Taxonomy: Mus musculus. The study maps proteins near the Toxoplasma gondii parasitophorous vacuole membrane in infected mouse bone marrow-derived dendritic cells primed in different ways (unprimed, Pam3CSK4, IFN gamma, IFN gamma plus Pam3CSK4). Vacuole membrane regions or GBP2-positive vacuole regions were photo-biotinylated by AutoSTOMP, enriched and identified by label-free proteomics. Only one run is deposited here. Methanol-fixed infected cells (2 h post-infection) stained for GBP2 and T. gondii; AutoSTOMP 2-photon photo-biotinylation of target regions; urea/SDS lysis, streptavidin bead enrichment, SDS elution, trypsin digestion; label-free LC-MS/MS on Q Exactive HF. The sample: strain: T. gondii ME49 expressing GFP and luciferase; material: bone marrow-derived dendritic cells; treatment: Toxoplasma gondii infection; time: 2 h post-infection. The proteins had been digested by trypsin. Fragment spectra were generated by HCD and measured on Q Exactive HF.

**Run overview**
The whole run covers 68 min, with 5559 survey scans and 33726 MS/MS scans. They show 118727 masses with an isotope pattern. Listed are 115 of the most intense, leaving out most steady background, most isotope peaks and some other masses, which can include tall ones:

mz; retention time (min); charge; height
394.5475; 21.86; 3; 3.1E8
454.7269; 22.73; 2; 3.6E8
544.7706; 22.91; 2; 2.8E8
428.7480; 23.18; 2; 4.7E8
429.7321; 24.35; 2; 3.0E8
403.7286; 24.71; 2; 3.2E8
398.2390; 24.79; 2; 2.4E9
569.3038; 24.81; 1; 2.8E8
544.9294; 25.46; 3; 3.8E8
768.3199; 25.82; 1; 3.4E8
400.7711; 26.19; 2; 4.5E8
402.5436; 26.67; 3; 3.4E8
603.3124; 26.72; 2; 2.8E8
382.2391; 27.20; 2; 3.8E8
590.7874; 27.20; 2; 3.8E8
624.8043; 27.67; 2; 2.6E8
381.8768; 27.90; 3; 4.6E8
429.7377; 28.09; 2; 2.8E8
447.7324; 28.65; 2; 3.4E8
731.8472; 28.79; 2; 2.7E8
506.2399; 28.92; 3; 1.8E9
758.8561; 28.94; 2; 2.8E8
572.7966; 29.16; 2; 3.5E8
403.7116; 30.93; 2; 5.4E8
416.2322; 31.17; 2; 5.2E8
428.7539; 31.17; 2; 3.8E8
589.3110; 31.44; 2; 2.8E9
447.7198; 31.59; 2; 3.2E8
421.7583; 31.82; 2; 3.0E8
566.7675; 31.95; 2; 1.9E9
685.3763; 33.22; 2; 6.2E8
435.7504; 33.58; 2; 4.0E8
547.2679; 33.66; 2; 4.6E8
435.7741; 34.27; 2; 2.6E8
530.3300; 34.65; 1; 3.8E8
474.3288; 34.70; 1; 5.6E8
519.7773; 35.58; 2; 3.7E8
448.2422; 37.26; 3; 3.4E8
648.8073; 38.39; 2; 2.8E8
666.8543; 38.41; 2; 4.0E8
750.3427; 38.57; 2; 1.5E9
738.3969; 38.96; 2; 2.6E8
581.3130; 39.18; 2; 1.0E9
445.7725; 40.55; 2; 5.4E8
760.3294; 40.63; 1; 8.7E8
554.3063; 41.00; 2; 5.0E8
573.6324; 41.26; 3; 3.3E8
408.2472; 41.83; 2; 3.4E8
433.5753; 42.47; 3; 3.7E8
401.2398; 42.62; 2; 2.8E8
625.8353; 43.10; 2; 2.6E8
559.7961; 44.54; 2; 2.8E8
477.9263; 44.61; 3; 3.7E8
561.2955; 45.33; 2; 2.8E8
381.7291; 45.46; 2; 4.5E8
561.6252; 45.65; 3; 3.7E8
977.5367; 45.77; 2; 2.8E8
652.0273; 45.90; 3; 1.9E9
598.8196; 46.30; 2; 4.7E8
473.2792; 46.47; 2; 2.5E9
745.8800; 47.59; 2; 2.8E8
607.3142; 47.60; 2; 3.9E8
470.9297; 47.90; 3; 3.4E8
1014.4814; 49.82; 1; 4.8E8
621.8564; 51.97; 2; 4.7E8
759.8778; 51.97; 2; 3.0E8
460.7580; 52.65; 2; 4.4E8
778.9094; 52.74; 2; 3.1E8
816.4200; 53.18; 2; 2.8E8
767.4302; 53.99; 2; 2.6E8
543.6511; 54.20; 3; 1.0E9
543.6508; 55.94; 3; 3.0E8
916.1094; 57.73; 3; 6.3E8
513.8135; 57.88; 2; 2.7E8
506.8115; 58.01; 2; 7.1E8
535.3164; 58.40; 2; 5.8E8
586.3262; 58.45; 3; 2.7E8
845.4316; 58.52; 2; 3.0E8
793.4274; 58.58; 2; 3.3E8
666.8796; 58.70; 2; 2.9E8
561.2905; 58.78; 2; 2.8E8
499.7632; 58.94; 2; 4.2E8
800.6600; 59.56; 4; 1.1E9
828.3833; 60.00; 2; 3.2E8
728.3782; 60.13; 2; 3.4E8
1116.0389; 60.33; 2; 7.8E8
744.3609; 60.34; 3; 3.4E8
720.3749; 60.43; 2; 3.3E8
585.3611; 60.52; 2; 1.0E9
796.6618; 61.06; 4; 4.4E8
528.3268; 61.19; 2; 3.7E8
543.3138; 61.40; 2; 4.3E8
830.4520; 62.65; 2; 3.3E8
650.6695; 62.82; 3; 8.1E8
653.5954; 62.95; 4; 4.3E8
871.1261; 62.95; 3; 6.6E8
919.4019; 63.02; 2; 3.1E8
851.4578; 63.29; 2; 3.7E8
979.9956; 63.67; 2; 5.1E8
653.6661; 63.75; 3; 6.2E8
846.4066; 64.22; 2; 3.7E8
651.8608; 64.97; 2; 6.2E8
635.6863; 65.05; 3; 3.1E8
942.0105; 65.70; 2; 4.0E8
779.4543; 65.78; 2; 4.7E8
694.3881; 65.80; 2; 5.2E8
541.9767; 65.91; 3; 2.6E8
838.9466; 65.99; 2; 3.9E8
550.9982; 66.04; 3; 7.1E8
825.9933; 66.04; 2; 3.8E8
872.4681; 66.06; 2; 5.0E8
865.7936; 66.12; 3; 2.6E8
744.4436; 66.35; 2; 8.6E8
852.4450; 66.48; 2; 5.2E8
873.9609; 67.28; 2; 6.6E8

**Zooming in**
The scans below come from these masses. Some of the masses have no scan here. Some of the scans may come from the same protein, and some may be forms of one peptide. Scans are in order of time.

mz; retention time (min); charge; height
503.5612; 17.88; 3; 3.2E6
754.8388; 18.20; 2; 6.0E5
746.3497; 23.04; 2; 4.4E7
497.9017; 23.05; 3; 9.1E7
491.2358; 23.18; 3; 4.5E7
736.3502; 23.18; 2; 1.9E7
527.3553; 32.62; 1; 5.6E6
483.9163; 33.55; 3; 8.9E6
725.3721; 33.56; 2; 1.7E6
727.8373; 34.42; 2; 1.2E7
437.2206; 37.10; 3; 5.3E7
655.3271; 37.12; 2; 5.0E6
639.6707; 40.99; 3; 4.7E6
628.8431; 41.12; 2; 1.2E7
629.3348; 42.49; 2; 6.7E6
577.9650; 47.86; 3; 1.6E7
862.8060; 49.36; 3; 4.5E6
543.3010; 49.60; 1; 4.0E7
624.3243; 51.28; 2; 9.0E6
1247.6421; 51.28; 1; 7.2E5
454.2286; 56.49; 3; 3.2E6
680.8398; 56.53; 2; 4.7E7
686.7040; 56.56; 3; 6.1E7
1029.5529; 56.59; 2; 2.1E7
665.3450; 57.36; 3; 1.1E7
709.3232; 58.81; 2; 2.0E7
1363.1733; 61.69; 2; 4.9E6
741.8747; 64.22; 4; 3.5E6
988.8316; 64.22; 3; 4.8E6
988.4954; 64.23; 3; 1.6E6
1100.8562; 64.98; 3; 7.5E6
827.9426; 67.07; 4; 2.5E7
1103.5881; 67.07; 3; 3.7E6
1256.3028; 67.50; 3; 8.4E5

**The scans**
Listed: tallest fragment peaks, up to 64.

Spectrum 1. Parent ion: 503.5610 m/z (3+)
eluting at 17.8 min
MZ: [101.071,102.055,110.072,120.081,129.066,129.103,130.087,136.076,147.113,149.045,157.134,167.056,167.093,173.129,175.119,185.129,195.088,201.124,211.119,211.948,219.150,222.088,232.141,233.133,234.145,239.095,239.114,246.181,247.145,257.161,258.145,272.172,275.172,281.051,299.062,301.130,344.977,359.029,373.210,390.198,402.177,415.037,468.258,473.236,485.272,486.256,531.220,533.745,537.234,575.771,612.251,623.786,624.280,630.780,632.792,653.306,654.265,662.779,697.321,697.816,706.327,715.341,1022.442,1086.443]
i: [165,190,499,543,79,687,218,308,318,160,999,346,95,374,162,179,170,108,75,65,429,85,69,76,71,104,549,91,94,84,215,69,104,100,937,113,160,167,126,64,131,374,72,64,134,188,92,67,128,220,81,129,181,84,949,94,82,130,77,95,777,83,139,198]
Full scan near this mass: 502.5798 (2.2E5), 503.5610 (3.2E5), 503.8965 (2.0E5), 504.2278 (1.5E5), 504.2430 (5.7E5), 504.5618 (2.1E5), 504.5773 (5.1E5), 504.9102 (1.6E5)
Leading candidate: AITHYEEQM(+15.99)N(+0.98)QK [99%]
Protein: Guanylate-binding protein 2 (Gbp2, Q9Z0E6)
Peak annotations: 101.07 [Q immonium], 102.06 [E immonium], 110.07 [H immonium], 129.10 [y1-18], 130.09 [y1-17], 136.08 [Y immonium], 147.11 [y1], 157.13 [a2], 185.13 [b2], 257.16 [y2-18], 258.15 [y2-17], 275.17 [y2], 390.20 [y3], 402.18 [int. THY], 473.24 [y4-64], 531.22 [int. THYE], 537.23 [y4], 612.25 [y9(2+)], 630.78 [y10-64(2+)], 654.27 [y10-17(2+)], 662.78 [y10(2+)], 715.34 [b6], 1022.44 [y8-64], 1086.44 [y8]

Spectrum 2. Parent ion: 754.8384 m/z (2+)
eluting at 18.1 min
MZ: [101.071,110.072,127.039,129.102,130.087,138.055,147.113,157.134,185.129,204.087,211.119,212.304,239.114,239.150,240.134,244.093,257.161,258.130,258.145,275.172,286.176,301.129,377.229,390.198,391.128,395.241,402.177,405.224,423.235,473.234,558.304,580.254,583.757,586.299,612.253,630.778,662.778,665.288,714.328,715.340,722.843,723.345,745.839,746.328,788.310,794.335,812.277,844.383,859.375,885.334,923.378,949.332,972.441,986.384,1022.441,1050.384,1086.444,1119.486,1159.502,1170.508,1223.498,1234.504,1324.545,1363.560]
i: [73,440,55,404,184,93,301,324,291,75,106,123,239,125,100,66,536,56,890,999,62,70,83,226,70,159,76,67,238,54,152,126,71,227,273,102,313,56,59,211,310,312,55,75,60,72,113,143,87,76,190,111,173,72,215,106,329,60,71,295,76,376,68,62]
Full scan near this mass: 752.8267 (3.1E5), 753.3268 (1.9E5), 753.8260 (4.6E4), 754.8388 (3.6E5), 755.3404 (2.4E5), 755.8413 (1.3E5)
Same neutral mass as scan 1, in a different charge state and at about the same time. The peaks in common include scan 1's b2, b6, y1, y2, y3, y8, y9(2+) and y10(2+).
Leading candidate: AITHYEEQM(+15.99)N(+0.98)QK [99%]
Protein: Guanylate-binding protein 2 (Gbp2, Q9Z0E6)
Peak annotations: 101.07 [Q immonium], 110.07 [H immonium], 129.10 [y1-18], 130.09 [y1-17], 147.11 [y1], 157.13 [a2], 185.13 [b2], 211.12 [int. TH-28], 239.11 [int. TH], 244.09 [int. N(+0.98)Q], 257.16 [y2-18], 258.15 [y2-17], 275.17 [y2], 286.18 [b3], 301.13 [int. HY], 390.20 [y3], 391.13 [int. QM(+15.99)N(+0.98)], 395.24 [a4], 402.18 [int. THY], 405.22 [b4-18], 423.24 [b4], 473.23 [y4-64], 558.30 [a5], 580.25 [y9-64(2+)], 586.30 [b5], 612.25 [y9(2+)], 630.78 [y10-64(2+)], 662.78 [y10(2+)], 665.29 [y5], 715.34 [b6], 722.84 [prec-64(2+)], 723.35 [prec-64(2+) iso1], 745.84 [prec-18(2+)], 746.33 [prec-17(2+)], 794.34 [y6], 844.38 [b7], 859.38 [y7-64], 923.38 [y7], 972.44 [b8], 1022.44 [y8-64], 1086.44 [y8], 1119.49 [b9], 1159.50 [y9-64], 1170.51 [b10-64], 1223.50 [y9], 1234.50 [b10], 1324.55 [y10]

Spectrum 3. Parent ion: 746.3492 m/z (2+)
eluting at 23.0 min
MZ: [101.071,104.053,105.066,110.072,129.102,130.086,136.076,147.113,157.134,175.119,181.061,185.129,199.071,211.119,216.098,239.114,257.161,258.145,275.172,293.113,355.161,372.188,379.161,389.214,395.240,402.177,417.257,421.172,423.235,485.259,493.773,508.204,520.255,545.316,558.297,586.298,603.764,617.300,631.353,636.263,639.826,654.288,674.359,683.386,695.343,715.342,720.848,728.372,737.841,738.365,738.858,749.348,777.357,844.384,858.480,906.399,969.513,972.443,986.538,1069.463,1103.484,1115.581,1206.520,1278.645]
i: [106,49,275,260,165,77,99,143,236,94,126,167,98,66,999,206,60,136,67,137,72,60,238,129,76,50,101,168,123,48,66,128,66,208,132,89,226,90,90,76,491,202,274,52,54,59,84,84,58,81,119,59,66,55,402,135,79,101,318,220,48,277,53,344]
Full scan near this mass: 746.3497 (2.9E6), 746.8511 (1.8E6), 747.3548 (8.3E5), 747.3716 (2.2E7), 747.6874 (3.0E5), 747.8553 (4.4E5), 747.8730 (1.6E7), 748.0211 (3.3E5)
Relative to scan 1, the neutral mass is about 16.98 Da lighter. Recurring here: that scan's b2, b6, y1 and y2. Moved by the same mass, divided by the ion's charge: that scan's y4 to 520.26, y8 to 1069.46, y9(2+) to 603.76, y10(2+) to 654.29.
Leading candidate: AITHYEEQMNQK [99%]
Protein: Guanylate-binding protein 2 (Gbp2, Q9Z0E6)
Peak annotations: 101.07 [Q immonium], 104.05 [M immonium], 110.07 [H immonium], 129.10 [y1-18], 130.09 [y1-17], 136.08 [Y immonium], 147.11 [y1], 157.13 [a2], 185.13 [b2], 257.16 [y2-18], 258.15 [y2-17], 275.17 [y2], 372.19 [y3-17], 389.21 [y3], 395.24 [a4], 402.18 [int. THY], 423.24 [b4], 520.26 [y4], 586.30 [b5], 603.76 [y9(2+)], 654.29 [y10(2+)], 715.34 [b6], 737.84 [prec-17(2+)], 777.36 [y6], 844.38 [b7], 906.40 [y7], 972.44 [b8], 1069.46 [y8], 1103.48 [b9], 1206.52 [y9]

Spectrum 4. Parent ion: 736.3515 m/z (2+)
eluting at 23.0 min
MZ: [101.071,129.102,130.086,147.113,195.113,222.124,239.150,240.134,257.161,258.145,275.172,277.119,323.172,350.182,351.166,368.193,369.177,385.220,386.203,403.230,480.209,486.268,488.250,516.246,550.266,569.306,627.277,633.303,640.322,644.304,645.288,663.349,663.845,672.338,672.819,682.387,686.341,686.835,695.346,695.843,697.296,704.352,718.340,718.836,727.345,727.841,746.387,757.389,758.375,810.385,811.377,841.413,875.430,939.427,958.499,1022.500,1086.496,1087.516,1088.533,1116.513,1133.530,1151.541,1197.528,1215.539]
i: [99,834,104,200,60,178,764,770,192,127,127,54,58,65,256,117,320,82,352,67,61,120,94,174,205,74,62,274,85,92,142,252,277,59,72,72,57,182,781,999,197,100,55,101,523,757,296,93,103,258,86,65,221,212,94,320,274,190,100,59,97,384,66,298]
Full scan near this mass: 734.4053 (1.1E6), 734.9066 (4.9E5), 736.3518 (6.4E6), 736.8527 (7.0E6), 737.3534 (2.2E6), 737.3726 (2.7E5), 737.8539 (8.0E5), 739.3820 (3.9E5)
Leading candidate: QKEFELM(+15.99)M(+15.99)QQK [99%]
Protein: Guanylate-binding protein 2 (Gbp2, Q9Z0E6)
Peak annotations: 101.07 [a1], 129.10 [y1-18], 130.09 [y1-17], 147.11 [y1], 239.15 [b2-18], 240.13 [b2-17], 257.16 [b2], 258.15 [y2-17], 275.17 [y2], 277.12 [int. EF], 368.19 [b3-18], 369.18 [b3-17], 385.22 [y3-18], 386.20 [b3], 403.23 [y3], 486.27 [y4-64], 516.25 [b4-17], 550.27 [y4], 633.30 [y5-64], 644.30 [b5-18], 645.29 [b5-17], 697.30 [y5], 704.35 [prec-64(2+)], 727.35 [prec-18(2+)], 727.84 [prec-17(2+)], 746.39 [y6-64], 757.39 [b6-18], 758.38 [b6-17], 810.39 [y6], 875.43 [y7-64], 939.43 [y7], 1022.50 [y8-64], 1086.50 [y8], 1133.53 [b9-64], 1151.54 [y9-64], 1197.53 [b9], 1215.54 [y9]

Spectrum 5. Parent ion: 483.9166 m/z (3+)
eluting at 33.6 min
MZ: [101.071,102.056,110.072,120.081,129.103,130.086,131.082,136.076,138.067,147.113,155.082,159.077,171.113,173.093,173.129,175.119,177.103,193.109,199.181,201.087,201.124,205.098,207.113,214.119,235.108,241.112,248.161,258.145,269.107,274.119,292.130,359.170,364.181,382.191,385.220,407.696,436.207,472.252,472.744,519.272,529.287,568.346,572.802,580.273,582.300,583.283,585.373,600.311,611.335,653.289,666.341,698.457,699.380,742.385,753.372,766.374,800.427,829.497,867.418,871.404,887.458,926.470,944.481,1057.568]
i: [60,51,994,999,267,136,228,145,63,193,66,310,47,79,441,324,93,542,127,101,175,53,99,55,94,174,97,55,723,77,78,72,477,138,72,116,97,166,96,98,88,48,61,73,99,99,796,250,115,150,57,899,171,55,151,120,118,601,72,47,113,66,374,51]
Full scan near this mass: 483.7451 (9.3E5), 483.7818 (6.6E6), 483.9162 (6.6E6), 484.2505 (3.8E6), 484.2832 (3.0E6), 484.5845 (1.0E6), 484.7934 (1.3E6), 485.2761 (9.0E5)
Leading candidate: TGFSLGSTVQSHTK [99%]
Protein: Guanylate-binding protein 2 (Gbp2, Q9Z0E6) (or a close relative)
Peak annotations: 101.07 [Q immonium], 110.07 [H immonium], 120.08 [F immonium], 129.10 [y1-18], 130.09 [y1-17], 131.08 [a2], 147.11 [y1], 159.08 [b2], 248.16 [y2], 258.15 [int. SLG], 274.12 [int. GFS-18], 292.13 [int. GFS], 385.22 [y3], 472.25 [y4], 472.74 [y9(2+)], 529.29 [y10(2+)], 572.80 [y11(2+)], 582.30 [y5-18], 583.28 [y5-17], 600.31 [y5], 666.34 [y13-17(2+)], 699.38 [y6], 800.43 [y7], 887.46 [y8], 926.47 [y9-18], 944.48 [y9], 1057.57 [y10]
Probable second peptide in the scan: HMLPTVLR/2 at m/z 483.78, with 175.12 [y1], 269.11 [b2], 382.19 [b3], 585.37 [y5], 698.46 [y6], 829.50 [y7]

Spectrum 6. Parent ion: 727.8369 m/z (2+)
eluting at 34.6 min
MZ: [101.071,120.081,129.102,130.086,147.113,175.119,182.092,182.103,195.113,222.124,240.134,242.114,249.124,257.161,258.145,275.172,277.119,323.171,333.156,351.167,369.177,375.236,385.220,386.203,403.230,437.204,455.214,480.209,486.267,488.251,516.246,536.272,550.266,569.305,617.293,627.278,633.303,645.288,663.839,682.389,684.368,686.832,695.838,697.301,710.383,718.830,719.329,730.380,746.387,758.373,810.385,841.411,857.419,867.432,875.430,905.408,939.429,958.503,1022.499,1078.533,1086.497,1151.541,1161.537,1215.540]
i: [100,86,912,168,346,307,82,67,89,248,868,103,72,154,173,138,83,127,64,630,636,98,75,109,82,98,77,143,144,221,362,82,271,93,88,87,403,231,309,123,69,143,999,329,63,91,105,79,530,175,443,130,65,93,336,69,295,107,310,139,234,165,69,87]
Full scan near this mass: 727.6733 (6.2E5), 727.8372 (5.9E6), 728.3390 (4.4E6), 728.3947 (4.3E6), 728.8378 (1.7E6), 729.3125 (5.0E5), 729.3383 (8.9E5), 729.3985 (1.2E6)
Compared with scan 4, the neutral mass is about 17.03 Da lighter. Shared peaks include scan 4's y2, y3, y4, y5, y6, y7, y8 and y9. Moved by the same mass: scan 4's b2 to 240.13, b3 to 369.18.
Leading candidate: (-17.03)-QKEFELM(+15.99)M(+15.99)QQK [99%]
Protein: Guanylate-binding protein 2 (Gbp2, Q9Z0E6)
Peak annotations: 101.07 [Q immonium], 120.08 [F immonium], 129.10 [y1-18], 130.09 [y1-17], 147.11 [y1], 222.12 [b2-18], 240.13 [b2], 249.12 [int. EF-28], 257.16 [y2-18], 258.15 [y2-17], 275.17 [y2], 277.12 [int. EF], 351.17 [b3-18], 369.18 [b3], 385.22 [y3-18], 386.20 [y3-17], 403.23 [y3], 486.27 [y4-64], 488.25 [a4], 516.25 [b4], 550.27 [y4], 617.29 [a5], 627.28 [b5-18], 633.30 [y5-64], 645.29 [b5], 695.84 [prec-64(2+)], 697.30 [y5], 718.83 [prec-18(2+)], 719.33 [prec-17(2+)], 730.38 [a6], 746.39 [y6-64], 758.37 [b6], 810.39 [y6], 841.41 [b7-64], 875.43 [y7-64], 905.41 [b7], 939.43 [y7], 1022.50 [y8-64], 1086.50 [y8], 1151.54 [y9-64], 1215.54 [y9]

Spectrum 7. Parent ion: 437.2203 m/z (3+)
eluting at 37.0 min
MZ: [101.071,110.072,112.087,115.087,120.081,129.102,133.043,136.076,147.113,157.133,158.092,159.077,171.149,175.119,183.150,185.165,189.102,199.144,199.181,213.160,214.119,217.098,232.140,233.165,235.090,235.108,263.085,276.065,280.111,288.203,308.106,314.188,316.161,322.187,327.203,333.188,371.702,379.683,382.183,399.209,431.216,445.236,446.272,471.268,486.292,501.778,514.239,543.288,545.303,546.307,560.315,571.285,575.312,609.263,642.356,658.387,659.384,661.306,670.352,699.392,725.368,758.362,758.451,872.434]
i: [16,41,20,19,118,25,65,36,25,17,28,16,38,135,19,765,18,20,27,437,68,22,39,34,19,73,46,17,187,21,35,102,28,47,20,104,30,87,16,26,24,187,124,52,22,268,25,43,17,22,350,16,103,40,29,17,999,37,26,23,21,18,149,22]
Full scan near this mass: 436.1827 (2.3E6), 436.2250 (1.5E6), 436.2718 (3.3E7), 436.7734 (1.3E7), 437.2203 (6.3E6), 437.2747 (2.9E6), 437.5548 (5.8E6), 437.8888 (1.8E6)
Leading candidate: C(+57.02)FIFDRPAQR [99%]
Protein: Guanylate-binding protein 2 (Gbp2, Q9Z0E6)
Peak annotations: 101.07 [Q immonium], 112.09 [R-17 immonium], 120.08 [F immonium], 133.04 [a1], 158.09 [y1-17], 175.12 [y1], 280.11 [a2], 308.11 [b2], 314.19 [y5(2+)], 371.70 [y6(2+)], 431.22 [prec-18(3+)], 445.24 [y7(2+)], 471.27 [y4], 501.78 [y8(2+)], 575.31 [y9(2+)], 725.37 [y6-17], 872.43 [y7-17]
Probable second peptide in the scan: IVVNLTGR/2 at m/z 436.27, with 213.16 [b2], 232.14 [y2], 333.19 [y3], 446.27 [y4], 560.32 [y5], 659.38 [y6], 758.45 [y7]

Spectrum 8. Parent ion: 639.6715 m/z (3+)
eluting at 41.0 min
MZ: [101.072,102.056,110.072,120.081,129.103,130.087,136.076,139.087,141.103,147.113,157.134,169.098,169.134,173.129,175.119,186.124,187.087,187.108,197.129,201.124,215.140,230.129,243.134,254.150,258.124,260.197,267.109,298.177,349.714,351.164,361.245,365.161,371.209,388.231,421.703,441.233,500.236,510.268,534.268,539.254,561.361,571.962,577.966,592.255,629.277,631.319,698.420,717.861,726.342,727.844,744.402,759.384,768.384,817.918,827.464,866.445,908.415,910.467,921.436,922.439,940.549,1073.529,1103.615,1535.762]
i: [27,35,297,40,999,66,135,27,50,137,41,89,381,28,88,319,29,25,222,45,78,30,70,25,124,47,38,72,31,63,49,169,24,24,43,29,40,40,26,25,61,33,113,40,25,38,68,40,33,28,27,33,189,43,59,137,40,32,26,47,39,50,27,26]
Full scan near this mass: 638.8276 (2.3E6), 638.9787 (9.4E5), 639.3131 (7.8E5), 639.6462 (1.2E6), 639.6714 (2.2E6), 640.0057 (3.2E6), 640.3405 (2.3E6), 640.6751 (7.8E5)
Leading candidate: GKPVTSDEYLEHSLTLK [99%]
Protein: Guanylate-binding protein 2 (Gbp2, Q9Z0E6)
Peak annotations: 102.06 [E immonium], 110.07 [H immonium], 129.10 [y1-18], 130.09 [y1-17], 136.08 [Y immonium], 147.11 [y1], 169.10 [b2-17], 186.12 [b2], 260.20 [y2], 298.18 [int. PVT], 349.71 [y6(2+)], 361.25 [y3], 500.24 [int. PVTSD], 561.36 [y5], 577.97 [y15(3+)], 629.28 [int. PVTSDE], 698.42 [y6], 717.86 [y12(2+)], 759.38 [y13-18(2+)], 768.38 [y13(2+)], 817.92 [y14(2+)], 827.46 [y7], 866.45 [y15(2+)], 940.55 [y8], 1103.62 [y9], 1535.76 [y13]

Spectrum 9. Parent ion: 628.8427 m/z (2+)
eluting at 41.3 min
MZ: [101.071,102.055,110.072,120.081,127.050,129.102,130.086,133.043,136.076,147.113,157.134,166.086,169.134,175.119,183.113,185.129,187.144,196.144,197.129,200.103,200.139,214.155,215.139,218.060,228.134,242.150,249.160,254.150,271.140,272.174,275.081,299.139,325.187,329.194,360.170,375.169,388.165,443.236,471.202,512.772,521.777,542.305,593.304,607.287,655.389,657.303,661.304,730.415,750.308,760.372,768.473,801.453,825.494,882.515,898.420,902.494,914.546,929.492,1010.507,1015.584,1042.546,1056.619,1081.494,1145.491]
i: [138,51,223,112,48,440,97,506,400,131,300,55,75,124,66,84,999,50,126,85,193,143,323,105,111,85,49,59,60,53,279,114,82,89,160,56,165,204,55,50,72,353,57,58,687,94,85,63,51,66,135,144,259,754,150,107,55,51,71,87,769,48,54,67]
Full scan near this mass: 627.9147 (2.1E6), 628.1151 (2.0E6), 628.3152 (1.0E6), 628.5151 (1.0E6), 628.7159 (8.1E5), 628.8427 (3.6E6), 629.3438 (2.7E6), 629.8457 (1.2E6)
Leading candidate: TLC(+57.02)GGIIVNGPR [99%]
Protein: Guanylate-binding protein 2 (Gbp2, Q9Z0E6)
Peak annotations: 133.04 [C(cam) immonium], 175.12 [y1], 187.14 [a2], 197.13 [b2-18], 215.14 [b2], 218.06 [int. C(+57.02)G], 228.13 [int. GGI], 271.14 [int. VNG], 272.17 [y2], 275.08 [int. C(+57.02)GG], 329.19 [y3], 375.17 [b3], 388.17 [int. LC(+57.02)GG], 443.24 [y4], 471.20 [b5-18], 521.78 [y10(2+)], 542.31 [y5], 655.39 [y6], 768.47 [y7], 825.49 [y8], 882.52 [y9], 1042.55 [y10]

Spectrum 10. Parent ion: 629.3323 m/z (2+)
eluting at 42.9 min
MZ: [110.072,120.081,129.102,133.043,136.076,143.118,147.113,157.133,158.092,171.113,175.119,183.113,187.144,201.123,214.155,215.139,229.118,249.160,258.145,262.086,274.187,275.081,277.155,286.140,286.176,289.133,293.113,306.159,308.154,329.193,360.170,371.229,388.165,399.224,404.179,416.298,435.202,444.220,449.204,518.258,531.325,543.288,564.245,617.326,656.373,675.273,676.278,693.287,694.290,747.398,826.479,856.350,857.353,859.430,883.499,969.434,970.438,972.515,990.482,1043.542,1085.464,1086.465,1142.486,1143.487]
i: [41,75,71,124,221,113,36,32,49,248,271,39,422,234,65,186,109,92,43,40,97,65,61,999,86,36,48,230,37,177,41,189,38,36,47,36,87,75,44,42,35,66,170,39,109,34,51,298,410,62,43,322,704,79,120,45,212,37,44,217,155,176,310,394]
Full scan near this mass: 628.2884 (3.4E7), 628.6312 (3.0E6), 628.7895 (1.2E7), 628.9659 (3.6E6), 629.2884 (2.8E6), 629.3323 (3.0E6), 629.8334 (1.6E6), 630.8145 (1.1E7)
Against scan 9, this peptide measures about 0.98 Da heavier. Recurring here: scan 9's b2, y1 and y3. Moved by the same mass: that scan's y4 to 444.22, y5 to 543.29, y6 to 656.37, y8 to 826.48, y9 to 883.50.
Leading candidate: TLC(+57.02)GGIIVN(+0.98)GPR [99%]
Protein: Guanylate-binding protein 2 (Gbp2, Q9Z0E6)
Peak annotations: 133.04 [C(cam) immonium], 158.09 [y1-17], 175.12 [y1], 187.14 [a2], 215.14 [b2], 329.19 [y3], 444.22 [y4], 543.29 [y5], 656.37 [y6], 826.48 [y8], 883.50 [y9]

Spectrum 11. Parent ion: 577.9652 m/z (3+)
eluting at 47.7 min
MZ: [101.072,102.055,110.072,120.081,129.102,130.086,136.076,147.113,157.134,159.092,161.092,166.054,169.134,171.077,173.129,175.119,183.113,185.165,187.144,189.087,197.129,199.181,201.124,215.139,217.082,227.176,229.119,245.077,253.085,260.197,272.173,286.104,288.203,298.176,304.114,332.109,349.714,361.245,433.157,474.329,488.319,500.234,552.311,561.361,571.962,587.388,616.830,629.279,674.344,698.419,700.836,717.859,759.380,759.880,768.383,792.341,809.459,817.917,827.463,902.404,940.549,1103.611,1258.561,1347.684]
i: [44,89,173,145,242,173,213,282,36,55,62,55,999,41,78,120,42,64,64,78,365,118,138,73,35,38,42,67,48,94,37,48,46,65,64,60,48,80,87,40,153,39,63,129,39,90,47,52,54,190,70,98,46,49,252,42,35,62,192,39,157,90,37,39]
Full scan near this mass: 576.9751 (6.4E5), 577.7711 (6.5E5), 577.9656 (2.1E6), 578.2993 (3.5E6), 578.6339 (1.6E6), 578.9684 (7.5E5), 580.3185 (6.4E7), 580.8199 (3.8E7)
Relative to scan 8, the neutral mass is about 185.12 Da lighter. The peaks in common include that scan's y6, y6(2+), y7, y8, y9, y12(2+), y13(2+) and y14(2+).
Leading candidate: PVTSDEYLEHSLTLK [99%]
Protein: Guanylate-binding protein 2 (Gbp2, Q9Z0E6)
Peak annotations: 102.06 [E immonium], 110.07 [H immonium], 129.10 [y1-18], 130.09 [y1-17], 136.08 [Y immonium], 147.11 [y1], 161.09 [int. TS-28], 169.13 [a2], 171.08 [int. TS-18], 173.13 [int. VT-28], 183.11 [int. VT-18], 187.14 [int. LT-28], 189.09 [int. TS], 197.13 [b2], 201.12 [int. VT], 215.14 [int. LT], 217.08 [int. DE-28], 245.08 [int. DE], 260.20 [y2], 286.10 [int. TSD-18], 298.18 [b3], 304.11 [int. TSD], 332.11 [int. SDE], 349.71 [y6(2+)], 361.25 [y3], 433.16 [int. TSDE], 474.33 [y4], 500.23 [b5], 552.31 [y9(2+)], 561.36 [y5], 571.96 [prec-18(3+)], 616.83 [y10(2+)], 629.28 [b6], 674.34 [y11(2+)], 698.42 [y6], 717.86 [y12(2+)], 759.38 [y13-18(2+)], 759.88 [y13-18(2+) iso1], 768.38 [y13(2+)], 792.34 [b7], 809.46 [y7-18], 817.92 [y14(2+)], 827.46 [y7], 940.55 [y8], 1103.61 [y9], 1258.56 [b11], 1347.68 [y11]

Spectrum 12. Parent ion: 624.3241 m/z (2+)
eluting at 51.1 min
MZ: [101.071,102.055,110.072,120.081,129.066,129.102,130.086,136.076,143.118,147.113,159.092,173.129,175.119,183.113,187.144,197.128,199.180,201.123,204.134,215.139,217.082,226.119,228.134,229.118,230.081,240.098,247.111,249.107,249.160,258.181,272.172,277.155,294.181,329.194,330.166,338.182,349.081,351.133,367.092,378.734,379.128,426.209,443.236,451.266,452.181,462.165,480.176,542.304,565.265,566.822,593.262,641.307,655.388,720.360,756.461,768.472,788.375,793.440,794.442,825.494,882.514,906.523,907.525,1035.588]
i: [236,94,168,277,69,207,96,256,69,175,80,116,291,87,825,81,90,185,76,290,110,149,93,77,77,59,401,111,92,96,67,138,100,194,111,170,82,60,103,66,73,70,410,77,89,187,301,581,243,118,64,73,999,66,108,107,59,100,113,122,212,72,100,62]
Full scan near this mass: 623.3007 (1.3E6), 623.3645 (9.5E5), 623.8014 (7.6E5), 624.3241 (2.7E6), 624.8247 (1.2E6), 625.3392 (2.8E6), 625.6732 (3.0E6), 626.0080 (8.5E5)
Relative to scan 9, the neutral mass is about 9.04 Da lighter. Shared peaks include that scan's y2, y3, y4, y5, y6, y7, y8 and y9.
Leading candidate: TLC(+47.98)GGIIVNGPR [90%]
Protein: Guanylate-binding protein 2 (Gbp2, Q9Z0E6)
Peak annotations: 175.12 [y1], 187.14 [a2], 197.13 [b2-18], 215.14 [b2], 228.13 [int. GGI], 272.17 [y2], 329.19 [y3], 379.13 [int. LC(+47.98)GG], 426.21 [y4-17], 443.24 [y4], 452.18 [a5], 462.17 [b5-18], 480.18 [b5], 542.30 [y5], 565.27 [a6], 593.26 [b6], 655.39 [y6], 768.47 [y7], 825.49 [y8], 882.51 [y9]

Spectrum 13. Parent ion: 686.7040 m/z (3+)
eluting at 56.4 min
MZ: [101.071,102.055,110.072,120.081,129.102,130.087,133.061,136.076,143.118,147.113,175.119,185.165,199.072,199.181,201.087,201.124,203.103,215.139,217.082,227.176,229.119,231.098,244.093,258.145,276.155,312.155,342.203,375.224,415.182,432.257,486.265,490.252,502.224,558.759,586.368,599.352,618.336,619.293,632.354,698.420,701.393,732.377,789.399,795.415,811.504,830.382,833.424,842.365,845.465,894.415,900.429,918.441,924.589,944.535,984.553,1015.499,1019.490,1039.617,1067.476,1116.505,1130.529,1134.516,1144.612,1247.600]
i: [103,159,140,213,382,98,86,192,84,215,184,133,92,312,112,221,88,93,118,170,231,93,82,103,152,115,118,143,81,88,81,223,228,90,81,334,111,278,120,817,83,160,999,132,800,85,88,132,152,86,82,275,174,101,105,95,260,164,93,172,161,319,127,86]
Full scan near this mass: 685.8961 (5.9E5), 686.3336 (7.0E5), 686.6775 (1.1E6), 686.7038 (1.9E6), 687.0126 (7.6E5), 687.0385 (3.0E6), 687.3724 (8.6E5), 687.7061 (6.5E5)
Leading candidate: KAGQTLVLLDTEGLEDVEK [99%]
Protein: Guanylate-binding protein 2 (Gbp2, Q9Z0E6) (or a close relative)
Peak annotations: 101.07 [Q immonium], 102.06 [E immonium], 120.08 [b3-18(2+)], 129.10 [y1-18], 130.09 [y1-17], 147.11 [y1], 199.07 [int. DT-18], 199.18 [int. LL-28], 201.12 [int. LD-28], 203.10 [int. TE-28], 215.14 [int. TL], 217.08 [int. DT], 227.18 [int. LL], 229.12 [int. LD], 231.10 [int. TE], 258.15 [y2-18], 276.16 [y2], 342.20 [int. LLD], 375.22 [y3], 415.18 [int. GLED], 486.27 [b5], 490.25 [y4], 558.76 [y10-18(2+)], 599.35 [b6], 619.29 [y5], 698.42 [b7], 732.38 [y6], 789.40 [y7], 811.50 [b8], 900.43 [y8-18], 918.44 [y8], 924.59 [b9], 1019.49 [y9], 1039.62 [b10], 1116.51 [y10-18], 1134.52 [y10], 1247.60 [y11]

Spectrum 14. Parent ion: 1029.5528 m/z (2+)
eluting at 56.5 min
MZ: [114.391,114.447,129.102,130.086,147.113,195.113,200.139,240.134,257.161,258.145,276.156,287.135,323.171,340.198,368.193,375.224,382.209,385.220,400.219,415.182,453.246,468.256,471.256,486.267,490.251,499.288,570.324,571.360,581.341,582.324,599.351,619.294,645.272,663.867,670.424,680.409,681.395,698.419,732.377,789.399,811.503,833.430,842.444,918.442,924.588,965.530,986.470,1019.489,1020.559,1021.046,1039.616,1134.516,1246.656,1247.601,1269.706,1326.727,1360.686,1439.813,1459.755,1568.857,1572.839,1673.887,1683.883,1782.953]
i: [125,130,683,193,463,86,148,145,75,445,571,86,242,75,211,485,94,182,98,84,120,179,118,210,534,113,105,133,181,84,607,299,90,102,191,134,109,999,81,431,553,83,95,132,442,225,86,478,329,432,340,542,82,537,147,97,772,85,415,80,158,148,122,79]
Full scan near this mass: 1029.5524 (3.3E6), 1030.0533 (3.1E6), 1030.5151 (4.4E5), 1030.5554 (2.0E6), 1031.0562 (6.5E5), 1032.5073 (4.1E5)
Same neutral mass as scan 13, in a different charge state and at about the same time. Shared peaks include that scan's y4, y5, y6, y7, y8, y9, y10 and y11.
Leading candidate: KAGQTLVLLDTEGLEDVEK [99%]
Protein: Guanylate-binding protein 2 (Gbp2, Q9Z0E6) (or a close relative)
Peak annotations: 129.10 [y1-18], 130.09 [y1-17], 147.11 [y1], 200.14 [b2], 240.13 [b3-17], 257.16 [b3], 258.15 [y2-18], 276.16 [y2], 287.14 [int. GQT], 368.19 [b4-17], 375.22 [y3], 385.22 [b4], 400.22 [int. GQTL], 415.18 [int. GLED], 468.26 [b5-18], 486.27 [b5], 490.25 [y4], 571.36 [a6], 581.34 [b6-18], 582.32 [b6-17], 599.35 [b6], 619.29 [y5], 663.87 [b13(2+)], 670.42 [a7], 680.41 [b7-18], 681.40 [b7-17], 698.42 [b7], 732.38 [y6], 789.40 [y7], 811.50 [b8], 842.44 [b16(2+)], 918.44 [y8], 924.59 [b9], 1019.49 [y9], 1021.05 [prec-17(2+)], 1039.62 [b10], 1134.52 [y10], 1247.60 [y11], 1269.71 [b12], 1326.73 [b13], 1360.69 [y12], 1439.81 [b14], 1459.76 [y13], 1568.86 [b15], 1572.84 [y14], 1673.89 [y15], 1683.88 [b16], 1782.95 [b17]

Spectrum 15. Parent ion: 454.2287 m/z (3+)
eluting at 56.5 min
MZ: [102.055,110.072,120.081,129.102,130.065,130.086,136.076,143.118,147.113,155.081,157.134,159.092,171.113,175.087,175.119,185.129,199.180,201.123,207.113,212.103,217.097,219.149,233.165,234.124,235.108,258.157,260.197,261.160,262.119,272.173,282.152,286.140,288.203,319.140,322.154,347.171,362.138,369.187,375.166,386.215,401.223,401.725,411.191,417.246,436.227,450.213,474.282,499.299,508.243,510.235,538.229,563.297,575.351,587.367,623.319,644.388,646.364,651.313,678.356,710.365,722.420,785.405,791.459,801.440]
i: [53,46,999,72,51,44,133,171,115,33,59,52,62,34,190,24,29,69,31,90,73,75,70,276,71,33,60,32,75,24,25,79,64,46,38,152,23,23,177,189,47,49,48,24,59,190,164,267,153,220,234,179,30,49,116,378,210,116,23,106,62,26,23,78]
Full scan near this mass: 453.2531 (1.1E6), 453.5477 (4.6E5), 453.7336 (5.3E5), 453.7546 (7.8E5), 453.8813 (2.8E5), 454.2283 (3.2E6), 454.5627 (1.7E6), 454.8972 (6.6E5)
Leading candidate: PGGYYLFLQM(+15.99)R [99%]
Protein: Guanylate-binding protein 2 (Gbp2, Q9Z0E6)
Peak annotations: 120.08 [F immonium], 136.08 [Y immonium], 155.08 [b2], 175.12 [y1], 212.10 [b3], 217.10 [y3-17(2+)], 233.17 [int. LF-28], 258.16 [y2-64], 261.16 [int. LF], 282.15 [y4(2+)], 322.15 [y2], 347.17 [y5-17(2+)], 375.17 [b4], 386.22 [y3-64], 450.21 [y3], 499.30 [y4-64], 510.24 [a5], 538.23 [b5], 563.30 [y4], 623.32 [a6], 646.36 [y5-64], 651.31 [b6], 710.37 [y5]

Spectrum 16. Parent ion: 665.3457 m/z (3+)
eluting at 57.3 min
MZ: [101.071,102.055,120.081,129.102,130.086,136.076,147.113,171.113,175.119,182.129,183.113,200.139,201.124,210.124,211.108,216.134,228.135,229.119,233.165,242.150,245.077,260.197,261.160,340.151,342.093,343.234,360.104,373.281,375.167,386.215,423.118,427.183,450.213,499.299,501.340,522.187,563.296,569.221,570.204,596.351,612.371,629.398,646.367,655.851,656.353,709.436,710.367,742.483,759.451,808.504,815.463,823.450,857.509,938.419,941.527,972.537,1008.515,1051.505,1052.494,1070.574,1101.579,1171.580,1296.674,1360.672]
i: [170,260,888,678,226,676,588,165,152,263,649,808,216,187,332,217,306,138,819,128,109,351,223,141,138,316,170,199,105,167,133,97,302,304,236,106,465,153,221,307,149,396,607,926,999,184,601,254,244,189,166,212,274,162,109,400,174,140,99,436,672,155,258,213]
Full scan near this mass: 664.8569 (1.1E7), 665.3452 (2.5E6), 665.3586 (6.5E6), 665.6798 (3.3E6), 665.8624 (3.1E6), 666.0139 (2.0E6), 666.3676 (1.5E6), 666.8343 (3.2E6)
Compared with scan 15, this peptide measures about 633.35 Da heavier. Recurring here: that scan's y1, y3, y4 and y5. Shifted by that mass: scan 15's b4 to 1008.52 (b10 here), b5 to 1171.58 (b11 here).
Leading candidate: LGTFSKPGGYYLFLQM(+15.99)R [99%]
Protein: Guanylate-binding protein 2 (Gbp2, Q9Z0E6)
Peak annotations: 101.07 [Q immonium], 120.08 [F immonium], 136.08 [Y immonium], 171.11 [b2], 175.12 [y1], 386.22 [y3-64], 450.21 [y3], 499.30 [y4-64], 563.30 [y4], 646.37 [y5-64], 710.37 [y5], 759.45 [y6-64], 823.45 [y6], 1008.52 [b10], 1171.58 [b11], 1296.67 [y11-64], 1360.67 [y11]
Probable second peptide in the scan: QVEDDIQQLLK/2 at m/z 664.86, with 147.11 [y1], 228.14 [b2], 260.20 [y2], 373.28 [y3], 501.34 [y4], 629.40 [y5], 742.48 [y6], 857.51 [y7], 972.54 [y8], 1101.58 [y9]

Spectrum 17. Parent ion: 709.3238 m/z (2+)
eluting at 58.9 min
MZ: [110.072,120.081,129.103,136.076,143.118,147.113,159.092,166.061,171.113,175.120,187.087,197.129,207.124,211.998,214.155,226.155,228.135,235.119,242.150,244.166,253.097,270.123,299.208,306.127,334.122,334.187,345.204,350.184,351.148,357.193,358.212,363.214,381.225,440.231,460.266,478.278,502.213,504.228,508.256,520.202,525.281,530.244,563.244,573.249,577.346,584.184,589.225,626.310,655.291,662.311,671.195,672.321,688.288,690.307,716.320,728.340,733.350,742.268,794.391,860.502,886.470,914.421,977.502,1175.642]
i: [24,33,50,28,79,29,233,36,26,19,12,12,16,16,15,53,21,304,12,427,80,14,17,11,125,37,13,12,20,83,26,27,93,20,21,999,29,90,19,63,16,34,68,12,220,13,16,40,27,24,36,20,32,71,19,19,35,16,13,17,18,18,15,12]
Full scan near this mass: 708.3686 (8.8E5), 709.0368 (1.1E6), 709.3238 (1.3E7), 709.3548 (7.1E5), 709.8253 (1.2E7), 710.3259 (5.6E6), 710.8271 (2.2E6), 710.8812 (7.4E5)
Leading candidate: GIWM(+15.99)WC(+47.98)VPHPK [90%]
Protein: Guanylate-binding protein 2 (Gbp2, Q9Z0E6) (or a close relative)
Peak annotations: 110.07 [H immonium], 129.10 [y1-18], 143.12 [a2], 147.11 [y1], 159.09 [W immonium], 171.11 [b2], 197.13 [int. VP], 207.12 [int. PH-28], 226.16 [y2-18], 235.12 [int. PH], 244.17 [y2], 306.13 [int. WM(+15.99)-28], 334.12 [int. WM(+15.99)], 334.19 [int. VPH], 357.19 [b3], 363.21 [y3-18], 381.23 [y3], 440.23 [b4-64], 460.27 [y4-18], 478.28 [y4], 504.23 [b4], 520.20 [int. WM(+15.99)W], 577.35 [y5], 584.18 [int. M(+15.99)WC(+47.98)V], 626.31 [b5-64], 662.31 [a5], 671.20 [int. WM(+15.99)WC(+47.98)], 690.31 [b5], 728.34 [y6], 914.42 [y7]

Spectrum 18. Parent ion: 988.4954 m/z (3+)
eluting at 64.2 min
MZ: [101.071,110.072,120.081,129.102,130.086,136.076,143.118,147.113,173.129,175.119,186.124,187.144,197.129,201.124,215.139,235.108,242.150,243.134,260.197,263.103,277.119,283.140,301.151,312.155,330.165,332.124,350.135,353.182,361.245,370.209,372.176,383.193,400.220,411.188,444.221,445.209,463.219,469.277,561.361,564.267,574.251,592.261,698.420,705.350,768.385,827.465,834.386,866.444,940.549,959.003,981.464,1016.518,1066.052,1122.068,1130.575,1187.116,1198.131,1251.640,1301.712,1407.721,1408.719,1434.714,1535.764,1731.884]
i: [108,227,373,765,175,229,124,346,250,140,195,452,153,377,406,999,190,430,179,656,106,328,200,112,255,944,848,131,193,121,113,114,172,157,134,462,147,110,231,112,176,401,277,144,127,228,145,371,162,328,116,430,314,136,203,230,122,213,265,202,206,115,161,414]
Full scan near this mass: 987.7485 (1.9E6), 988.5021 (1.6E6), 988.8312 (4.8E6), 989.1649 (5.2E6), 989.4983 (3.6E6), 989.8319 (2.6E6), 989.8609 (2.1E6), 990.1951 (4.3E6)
Relative to scan 8, the neutral mass is about 1046.47 Da heavier. Recurring here: that scan's y3, y5, y6, y7, y8, y13, y13(2+) and y15(2+).
Leading candidate: DFSLELEVNGKPVTSDEYLEHSLTLK [90%]
Protein: Guanylate-binding protein 2 (Gbp2, Q9Z0E6)
Peak annotations: 110.07 [H immonium], 120.08 [F immonium], 129.10 [y1-18], 130.09 [y1-17], 136.08 [Y immonium], 147.11 [y1], 173.13 [int. SL-28], 186.12 [int. GK], 187.14 [int. LT-28], 197.13 [int. PV], 201.12 [int. SL], 215.14 [int. LT], 235.11 [a2], 243.13 [int. LE], 260.20 [y2], 263.10 [b2], 312.16 [int. SLE-18], 330.17 [int. SLE], 332.12 [b3-18], 350.14 [b3], 361.25 [y3], 372.18 [int. ELE], 445.21 [b4-18], 463.22 [b4], 561.36 [y5], 564.27 [a5], 574.25 [b5-18], 592.26 [b5], 698.42 [y6], 705.35 [b6], 768.39 [y13(2+)], 827.47 [y7], 834.39 [b7], 866.44 [y15(2+)], 940.55 [y8], 959.00 [y17(2+)], 1434.71 [y12], 1535.76 [y13], 1731.88 [y15]

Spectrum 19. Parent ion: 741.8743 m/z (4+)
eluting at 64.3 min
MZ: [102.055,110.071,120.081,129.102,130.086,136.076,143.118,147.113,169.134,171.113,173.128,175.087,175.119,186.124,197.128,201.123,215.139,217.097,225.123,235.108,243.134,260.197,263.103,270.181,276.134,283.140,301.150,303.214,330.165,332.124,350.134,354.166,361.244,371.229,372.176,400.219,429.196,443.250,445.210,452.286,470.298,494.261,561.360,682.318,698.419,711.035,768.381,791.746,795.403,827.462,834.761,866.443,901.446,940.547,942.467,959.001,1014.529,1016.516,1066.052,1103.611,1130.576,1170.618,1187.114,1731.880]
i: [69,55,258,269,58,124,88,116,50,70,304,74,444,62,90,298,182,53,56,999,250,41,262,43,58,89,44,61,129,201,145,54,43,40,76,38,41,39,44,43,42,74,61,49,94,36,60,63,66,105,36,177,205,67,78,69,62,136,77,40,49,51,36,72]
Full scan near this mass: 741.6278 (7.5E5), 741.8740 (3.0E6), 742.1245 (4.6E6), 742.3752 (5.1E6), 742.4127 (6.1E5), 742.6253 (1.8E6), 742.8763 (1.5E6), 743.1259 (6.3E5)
Compared with scan 18, this peptide measures about 1.00 Da heavier. The peaks in common include that scan's y5, y6, y7, y8, y13(2+), y15, y15(2+) and y17(2+).
Leading candidate: DFSLELEVN(+0.98)GKPVTSDEYLEHSLTLK [99%]
Protein: Guanylate-binding protein 2 (Gbp2, Q9Z0E6)
Peak annotations: 102.06 [E immonium], 110.07 [H immonium], 120.08 [F immonium], 129.10 [y1-18], 130.09 [y1-17], 136.08 [Y immonium], 147.11 [y1], 169.13 [int. PV-28], 173.13 [int. SL-28], 186.12 [int. GK], 197.13 [int. PV], 201.12 [int. SL], 215.14 [int. LT], 225.12 [int. LE-18], 235.11 [a2], 243.13 [int. LE], 260.20 [y2], 263.10 [b2], 301.15 [int. N(+0.98)GK], 330.17 [int. SLE], 332.12 [b3-18], 350.13 [b3], 354.17 [int. ELE-18], 361.24 [y3], 372.18 [int. ELE], 400.22 [int. VN(+0.98)GK], 443.25 [int. SLEL], 445.21 [b4-18], 561.36 [y5], 698.42 [y6], 711.04 [y19(3+)], 768.38 [y13(2+)], 791.75 [y21(3+)], 827.46 [y7], 834.76 [y22(3+)], 866.44 [y15(2+)], 940.55 [y8], 959.00 [y17(2+)], 1016.52 [y18(2+)], 1066.05 [y19(2+)], 1103.61 [y9], 1130.58 [y20(2+)], 1187.11 [y21(2+)], 1731.88 [y15]

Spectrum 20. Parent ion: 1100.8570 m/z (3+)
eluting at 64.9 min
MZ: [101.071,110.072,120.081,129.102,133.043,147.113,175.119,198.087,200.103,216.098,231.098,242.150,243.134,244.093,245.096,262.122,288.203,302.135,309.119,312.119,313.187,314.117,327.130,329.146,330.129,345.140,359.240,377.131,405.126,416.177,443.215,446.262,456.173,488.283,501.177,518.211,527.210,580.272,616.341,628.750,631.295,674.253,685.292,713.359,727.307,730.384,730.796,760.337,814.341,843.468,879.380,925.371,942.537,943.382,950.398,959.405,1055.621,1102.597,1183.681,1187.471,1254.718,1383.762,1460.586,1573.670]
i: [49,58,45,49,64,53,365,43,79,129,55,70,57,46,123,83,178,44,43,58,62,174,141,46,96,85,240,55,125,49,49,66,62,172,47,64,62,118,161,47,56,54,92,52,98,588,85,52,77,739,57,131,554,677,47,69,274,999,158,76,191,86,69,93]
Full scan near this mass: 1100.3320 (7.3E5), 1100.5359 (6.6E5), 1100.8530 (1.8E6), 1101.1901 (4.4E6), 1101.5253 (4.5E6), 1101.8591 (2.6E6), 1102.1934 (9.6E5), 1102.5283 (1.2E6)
Leading candidate: (+42.01)-ASEIHM(+15.99)SEPM(+15.99)C(+57.02)LIENTEAQLVINQEALR [99%]
Protein: Guanylate-binding protein 2 (Gbp2, Q9Z0E6) (or a close relative)
Peak annotations: 101.07 [Q immonium], 110.07 [H immonium], 133.04 [C(cam) immonium], 175.12 [y1], 198.09 [int. NT-18], 200.10 [int. AQ], 216.10 [int. NT], 231.10 [int. TE], 242.15 [int. QL], 243.13 [int. EI], 244.09 [int. EN], 245.10 [int. PM(+15.99)], 288.20 [y2], 302.14 [a3], 312.12 [b3-18], 313.19 [int. AQL], 327.13 [int. ENT-18], 329.15 [int. EAQ], 330.13 [b3], 345.14 [int. ENT], 359.24 [y3], 405.13 [int. PM(+15.99)C(+57.02)], 416.18 [int. NTEA], 443.22 [b4], 488.28 [y4], 501.18 [int. HM(+15.99)SE], 518.21 [int. PM(+15.99)C(+57.02)L], 580.27 [b5], 616.34 [y5], 631.30 [int. PM(+15.99)C(+57.02)LI], 674.25 [b11(2+)], 713.36 [y6-17], 727.31 [b6], 730.38 [y6], 730.80 [b12(2+)], 760.34 [int. PM(+15.99)C(+57.02)LIE], 814.34 [b7], 843.47 [y7], 879.38 [b8-64], 925.37 [b8-18], 942.54 [y8], 943.38 [b8], 950.40 [b16-18(2+)], 959.41 [b16(2+)], 1055.62 [y9], 1183.68 [y10], 1187.47 [b10], 1254.72 [y11], 1383.76 [y12], 1460.59 [b12], 1573.67 [b13]

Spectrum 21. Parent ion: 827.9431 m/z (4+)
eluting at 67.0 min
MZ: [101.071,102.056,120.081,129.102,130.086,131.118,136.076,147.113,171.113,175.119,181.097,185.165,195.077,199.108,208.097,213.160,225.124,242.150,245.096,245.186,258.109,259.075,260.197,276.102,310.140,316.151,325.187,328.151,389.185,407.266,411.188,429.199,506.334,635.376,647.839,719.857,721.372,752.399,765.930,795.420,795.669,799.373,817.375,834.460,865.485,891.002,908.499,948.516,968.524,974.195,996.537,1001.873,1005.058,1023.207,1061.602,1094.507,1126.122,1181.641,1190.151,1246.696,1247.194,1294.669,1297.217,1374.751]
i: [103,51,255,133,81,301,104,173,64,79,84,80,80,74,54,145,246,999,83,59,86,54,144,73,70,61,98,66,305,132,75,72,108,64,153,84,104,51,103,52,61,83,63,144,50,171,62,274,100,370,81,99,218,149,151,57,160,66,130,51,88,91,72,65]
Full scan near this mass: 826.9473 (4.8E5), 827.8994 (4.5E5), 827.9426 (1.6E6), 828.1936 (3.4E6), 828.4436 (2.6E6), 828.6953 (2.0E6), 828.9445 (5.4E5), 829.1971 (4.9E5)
Leading candidate: IQM(+15.99)PTETLQELLDLHRPIESEAIEVFLK [99%]
Protein: Guanylate-binding protein 2 (Gbp2, Q9Z0E6)
Peak annotations: 101.07 [Q immonium], 102.06 [E immonium], 120.08 [F immonium], 129.10 [y1-18], 130.09 [y1-17], 147.11 [y1], 171.11 [int. PT-28], 181.10 [int. PT-18], 199.11 [int. PT], 225.12 [b2-17], 242.15 [b2], 245.10 [int. M(+15.99)P], 258.11 [int. QE], 260.20 [y2], 276.10 [int. QM(+15.99)], 310.14 [int. PTE-18], 325.19 [b3-64], 328.15 [int. PTE], 389.19 [b3], 407.27 [y3], 429.20 [int. PTET], 506.33 [y4], 635.38 [y5], 765.93 [y13(2+)], 799.37 [b7-18], 817.38 [b7], 834.46 [y14(2+)], 891.00 [y15(2+)], 948.52 [y16(2+)], 974.20 [y25(3+)], 996.54 [y17-17(2+)], 1005.06 [y17(2+)], 1023.21 [y26(3+)], 1061.60 [y18(2+)], 1126.12 [y19(2+)], 1181.64 [y20-17(2+)], 1190.15 [y20(2+)], 1246.70 [y21(2+)], 1247.19 [y21(2+) iso1], 1297.22 [y22(2+)], 1374.75 [y12]

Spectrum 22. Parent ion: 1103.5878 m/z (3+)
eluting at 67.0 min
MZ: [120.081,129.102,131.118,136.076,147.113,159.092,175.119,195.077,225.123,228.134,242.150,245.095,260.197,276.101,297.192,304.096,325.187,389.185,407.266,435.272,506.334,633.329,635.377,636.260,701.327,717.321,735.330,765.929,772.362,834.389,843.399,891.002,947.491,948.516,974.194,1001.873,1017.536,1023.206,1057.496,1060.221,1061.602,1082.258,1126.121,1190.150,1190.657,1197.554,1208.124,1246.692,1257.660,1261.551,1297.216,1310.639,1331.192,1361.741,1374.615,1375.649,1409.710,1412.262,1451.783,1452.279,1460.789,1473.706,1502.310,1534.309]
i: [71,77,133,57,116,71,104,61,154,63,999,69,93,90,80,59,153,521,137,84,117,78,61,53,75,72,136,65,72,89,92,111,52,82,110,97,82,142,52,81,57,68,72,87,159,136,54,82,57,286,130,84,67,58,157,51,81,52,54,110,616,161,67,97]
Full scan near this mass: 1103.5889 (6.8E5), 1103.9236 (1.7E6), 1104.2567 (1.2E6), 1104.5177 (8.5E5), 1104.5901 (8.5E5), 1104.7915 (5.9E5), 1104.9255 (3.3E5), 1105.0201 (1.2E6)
The same neutral mass as scan 21, at another charge and at about the same time. Recurring here: that scan's y16(2+), y18(2+), y19(2+), y20(2+), y21(2+), y22(2+), y25(3+) and y26(3+).
Leading candidate: IQM(+15.99)PTETLQELLDLHRPIESEAIEVFLK [99%]
Protein: Guanylate-binding protein 2 (Gbp2, Q9Z0E6)
Peak annotations: 120.08 [F immonium], 129.10 [y1-18], 147.11 [y1], 225.12 [b2-17], 242.15 [b2], 245.10 [int. M(+15.99)P], 260.20 [y2], 276.10 [int. QM(+15.99)], 325.19 [b3-64], 389.19 [b3], 407.27 [y3], 506.33 [y4], 635.38 [y5], 765.93 [y13(2+)], 891.00 [y15(2+)], 948.52 [y16(2+)], 974.19 [y25(3+)], 1023.21 [y26(3+)], 1061.60 [y18(2+)], 1082.26 [prec-64(3+)], 1126.12 [y19(2+)], 1190.15 [y20(2+)], 1190.66 [y20(2+) iso1], 1246.69 [y21(2+)], 1297.22 [y22(2+)], 1361.74 [y23(2+)], 1412.26 [y24(2+)], 1451.78 [y25-18(2+)], 1452.28 [y25-17(2+)], 1460.79 [y25(2+)], 1502.31 [y26-64(2+)], 1534.31 [y26(2+)]
Probable second peptide in the scan: AGYTDQVVIGM(+15.99)DVAASEFYR/2 at m/z 1104.52, with 175.12 [y1], 636.26 [b6], 701.33 [y5], 735.33 [b7], 772.36 [y6], 843.40 [y7], 1057.50 [y9], 1261.55 [y11], 1473.71 [y13]

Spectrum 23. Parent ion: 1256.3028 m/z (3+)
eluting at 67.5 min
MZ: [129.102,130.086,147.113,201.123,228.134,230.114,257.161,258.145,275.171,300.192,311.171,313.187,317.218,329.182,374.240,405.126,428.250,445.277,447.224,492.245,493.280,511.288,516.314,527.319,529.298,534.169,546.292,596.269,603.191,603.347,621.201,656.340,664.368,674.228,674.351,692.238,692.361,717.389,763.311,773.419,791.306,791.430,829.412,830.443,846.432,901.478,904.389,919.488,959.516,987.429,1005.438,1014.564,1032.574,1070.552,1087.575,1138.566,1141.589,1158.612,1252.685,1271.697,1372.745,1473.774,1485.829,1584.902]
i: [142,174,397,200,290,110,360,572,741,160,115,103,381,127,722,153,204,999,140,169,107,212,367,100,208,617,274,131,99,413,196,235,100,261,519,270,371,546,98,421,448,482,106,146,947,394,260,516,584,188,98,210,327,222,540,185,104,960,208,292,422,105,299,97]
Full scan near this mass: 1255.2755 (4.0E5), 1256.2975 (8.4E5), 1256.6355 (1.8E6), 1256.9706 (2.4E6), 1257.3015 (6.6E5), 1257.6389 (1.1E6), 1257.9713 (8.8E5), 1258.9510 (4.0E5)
Leading candidate: SLVQTYVGAISN(+0.98)GSLPC(+57.02)M(+15.99)ESAVLTLAQIENSAAVQK [90%]
Protein: Guanylate-binding protein 2 (Gbp2, Q9Z0E6)
Peak annotations: 129.10 [y1-18], 130.09 [y1-17], 147.11 [y1], 201.12 [b2], 228.13 [int. VQ], 230.11 [int. QT], 257.16 [y2-18], 258.15 [y2-17], 275.17 [y2], 300.19 [b3], 311.17 [int. VQT-18], 313.19 [int. LAQ], 329.18 [int. VQT], 374.24 [y3], 405.13 [int. PC(+57.02)M(+15.99)], 428.25 [b4], 445.28 [y4], 492.25 [int. VQTY], 511.29 [b5-18], 516.31 [y5], 529.30 [b5], 534.17 [int. PC(+57.02)M(+15.99)E], 603.35 [y6], 621.20 [int. PC(+57.02)M(+15.99)ES], 664.37 [a6], 674.35 [b6-18], 692.24 [int. PC(+57.02)M(+15.99)ESA], 692.36 [b6], 717.39 [y7], 773.42 [b7-18], 791.43 [b7], 829.41 [y8-17], 830.44 [b8-18], 846.43 [y8], 901.48 [b9-18], 919.49 [b9], 959.52 [y9], 1014.56 [b10-18], 1032.57 [b10], 1070.55 [y10-17], 1087.58 [y10], 1138.57 [y21(2+)], 1141.59 [y11-17], 1158.61 [y11], 1271.70 [y12], 1372.75 [y13], 1485.83 [y14], 1584.90 [y15]

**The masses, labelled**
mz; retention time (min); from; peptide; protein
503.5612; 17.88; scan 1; AITHYEEQM(+15.99)N(+0.98)QK; Gbp2
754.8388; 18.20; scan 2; AITHYEEQM(+15.99)N(+0.98)QK; Gbp2
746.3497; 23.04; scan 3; AITHYEEQMNQK; Gbp2
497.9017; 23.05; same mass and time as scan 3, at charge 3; AITHYEEQMNQK; Gbp2
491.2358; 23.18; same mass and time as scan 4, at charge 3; QKEFELM(+15.99)M(+15.99)QQK; Gbp2
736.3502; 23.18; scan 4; QKEFELM(+15.99)M(+15.99)QQK; Gbp2
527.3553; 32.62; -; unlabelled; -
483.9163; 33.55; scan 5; TGFSLGSTVQSHTK; Gbp2 (or a close relative)
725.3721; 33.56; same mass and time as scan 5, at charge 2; TGFSLGSTVQSHTK; Gbp2 (or a close relative)
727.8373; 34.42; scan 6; (-17.03)-QKEFELM(+15.99)M(+15.99)QQK; Gbp2
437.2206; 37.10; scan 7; C(+57.02)FIFDRPAQR; Gbp2
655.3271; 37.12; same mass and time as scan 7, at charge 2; C(+57.02)FIFDRPAQR; Gbp2
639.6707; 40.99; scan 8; GKPVTSDEYLEHSLTLK; Gbp2
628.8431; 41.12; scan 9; TLC(+57.02)GGIIVNGPR; Gbp2
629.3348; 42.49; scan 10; TLC(+57.02)GGIIVN(+0.98)GPR; Gbp2
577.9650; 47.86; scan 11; PVTSDEYLEHSLTLK; Gbp2
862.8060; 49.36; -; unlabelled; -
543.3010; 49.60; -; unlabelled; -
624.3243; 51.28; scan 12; TLC(+47.98)GGIIVNGPR; Gbp2
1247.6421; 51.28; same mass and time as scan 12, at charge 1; TLC(+47.98)GGIIVNGPR; Gbp2
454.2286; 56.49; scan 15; PGGYYLFLQM(+15.99)R; Gbp2
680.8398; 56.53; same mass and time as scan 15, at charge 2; PGGYYLFLQM(+15.99)R; Gbp2
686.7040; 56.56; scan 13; KAGQTLVLLDTEGLEDVEK; Gbp2 (or a close relative)
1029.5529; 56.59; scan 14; KAGQTLVLLDTEGLEDVEK; Gbp2 (or a close relative)
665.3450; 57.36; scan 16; LGTFSKPGGYYLFLQM(+15.99)R; Gbp2
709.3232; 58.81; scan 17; GIWM(+15.99)WC(+47.98)VPHPK; Gbp2 (or a close relative)
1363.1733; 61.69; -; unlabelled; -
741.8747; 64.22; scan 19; DFSLELEVN(+0.98)GKPVTSDEYLEHSLTLK; Gbp2
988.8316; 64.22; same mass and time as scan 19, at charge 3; DFSLELEVN(+0.98)GKPVTSDEYLEHSLTLK; Gbp2
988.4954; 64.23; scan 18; DFSLELEVNGKPVTSDEYLEHSLTLK; Gbp2
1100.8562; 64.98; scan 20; (+42.01)-ASEIHM(+15.99)SEPM(+15.99)C(+57.02)LIENTEAQLVINQEALR; Gbp2 (or a close relative)
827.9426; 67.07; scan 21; IQM(+15.99)PTETLQELLDLHRPIESEAIEVFLK; Gbp2
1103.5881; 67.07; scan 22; IQM(+15.99)PTETLQELLDLHRPIESEAIEVFLK; Gbp2
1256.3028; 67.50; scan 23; SLVQTYVGAISN(+0.98)GSLPC(+57.02)M(+15.99)ESAVLTLAQIENSAAVQK; Gbp2

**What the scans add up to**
- Scans 1, 2, 3, 4, 5, 6, 7, 8, 9, 10, 11, 12, 13, 14, 15, 16, 17, 18, 19, 20, 21, 22 and 23: 15 peptides of Guanylate-binding protein 2 (Gbp2, Q9Z0E6). These scans cover residues 2-29, 63-106, 182-207, 233-242, 279-290, 293-368, 422-438 and 508-518 of its 589 residues. 4 of the peptides could also come from a close relative.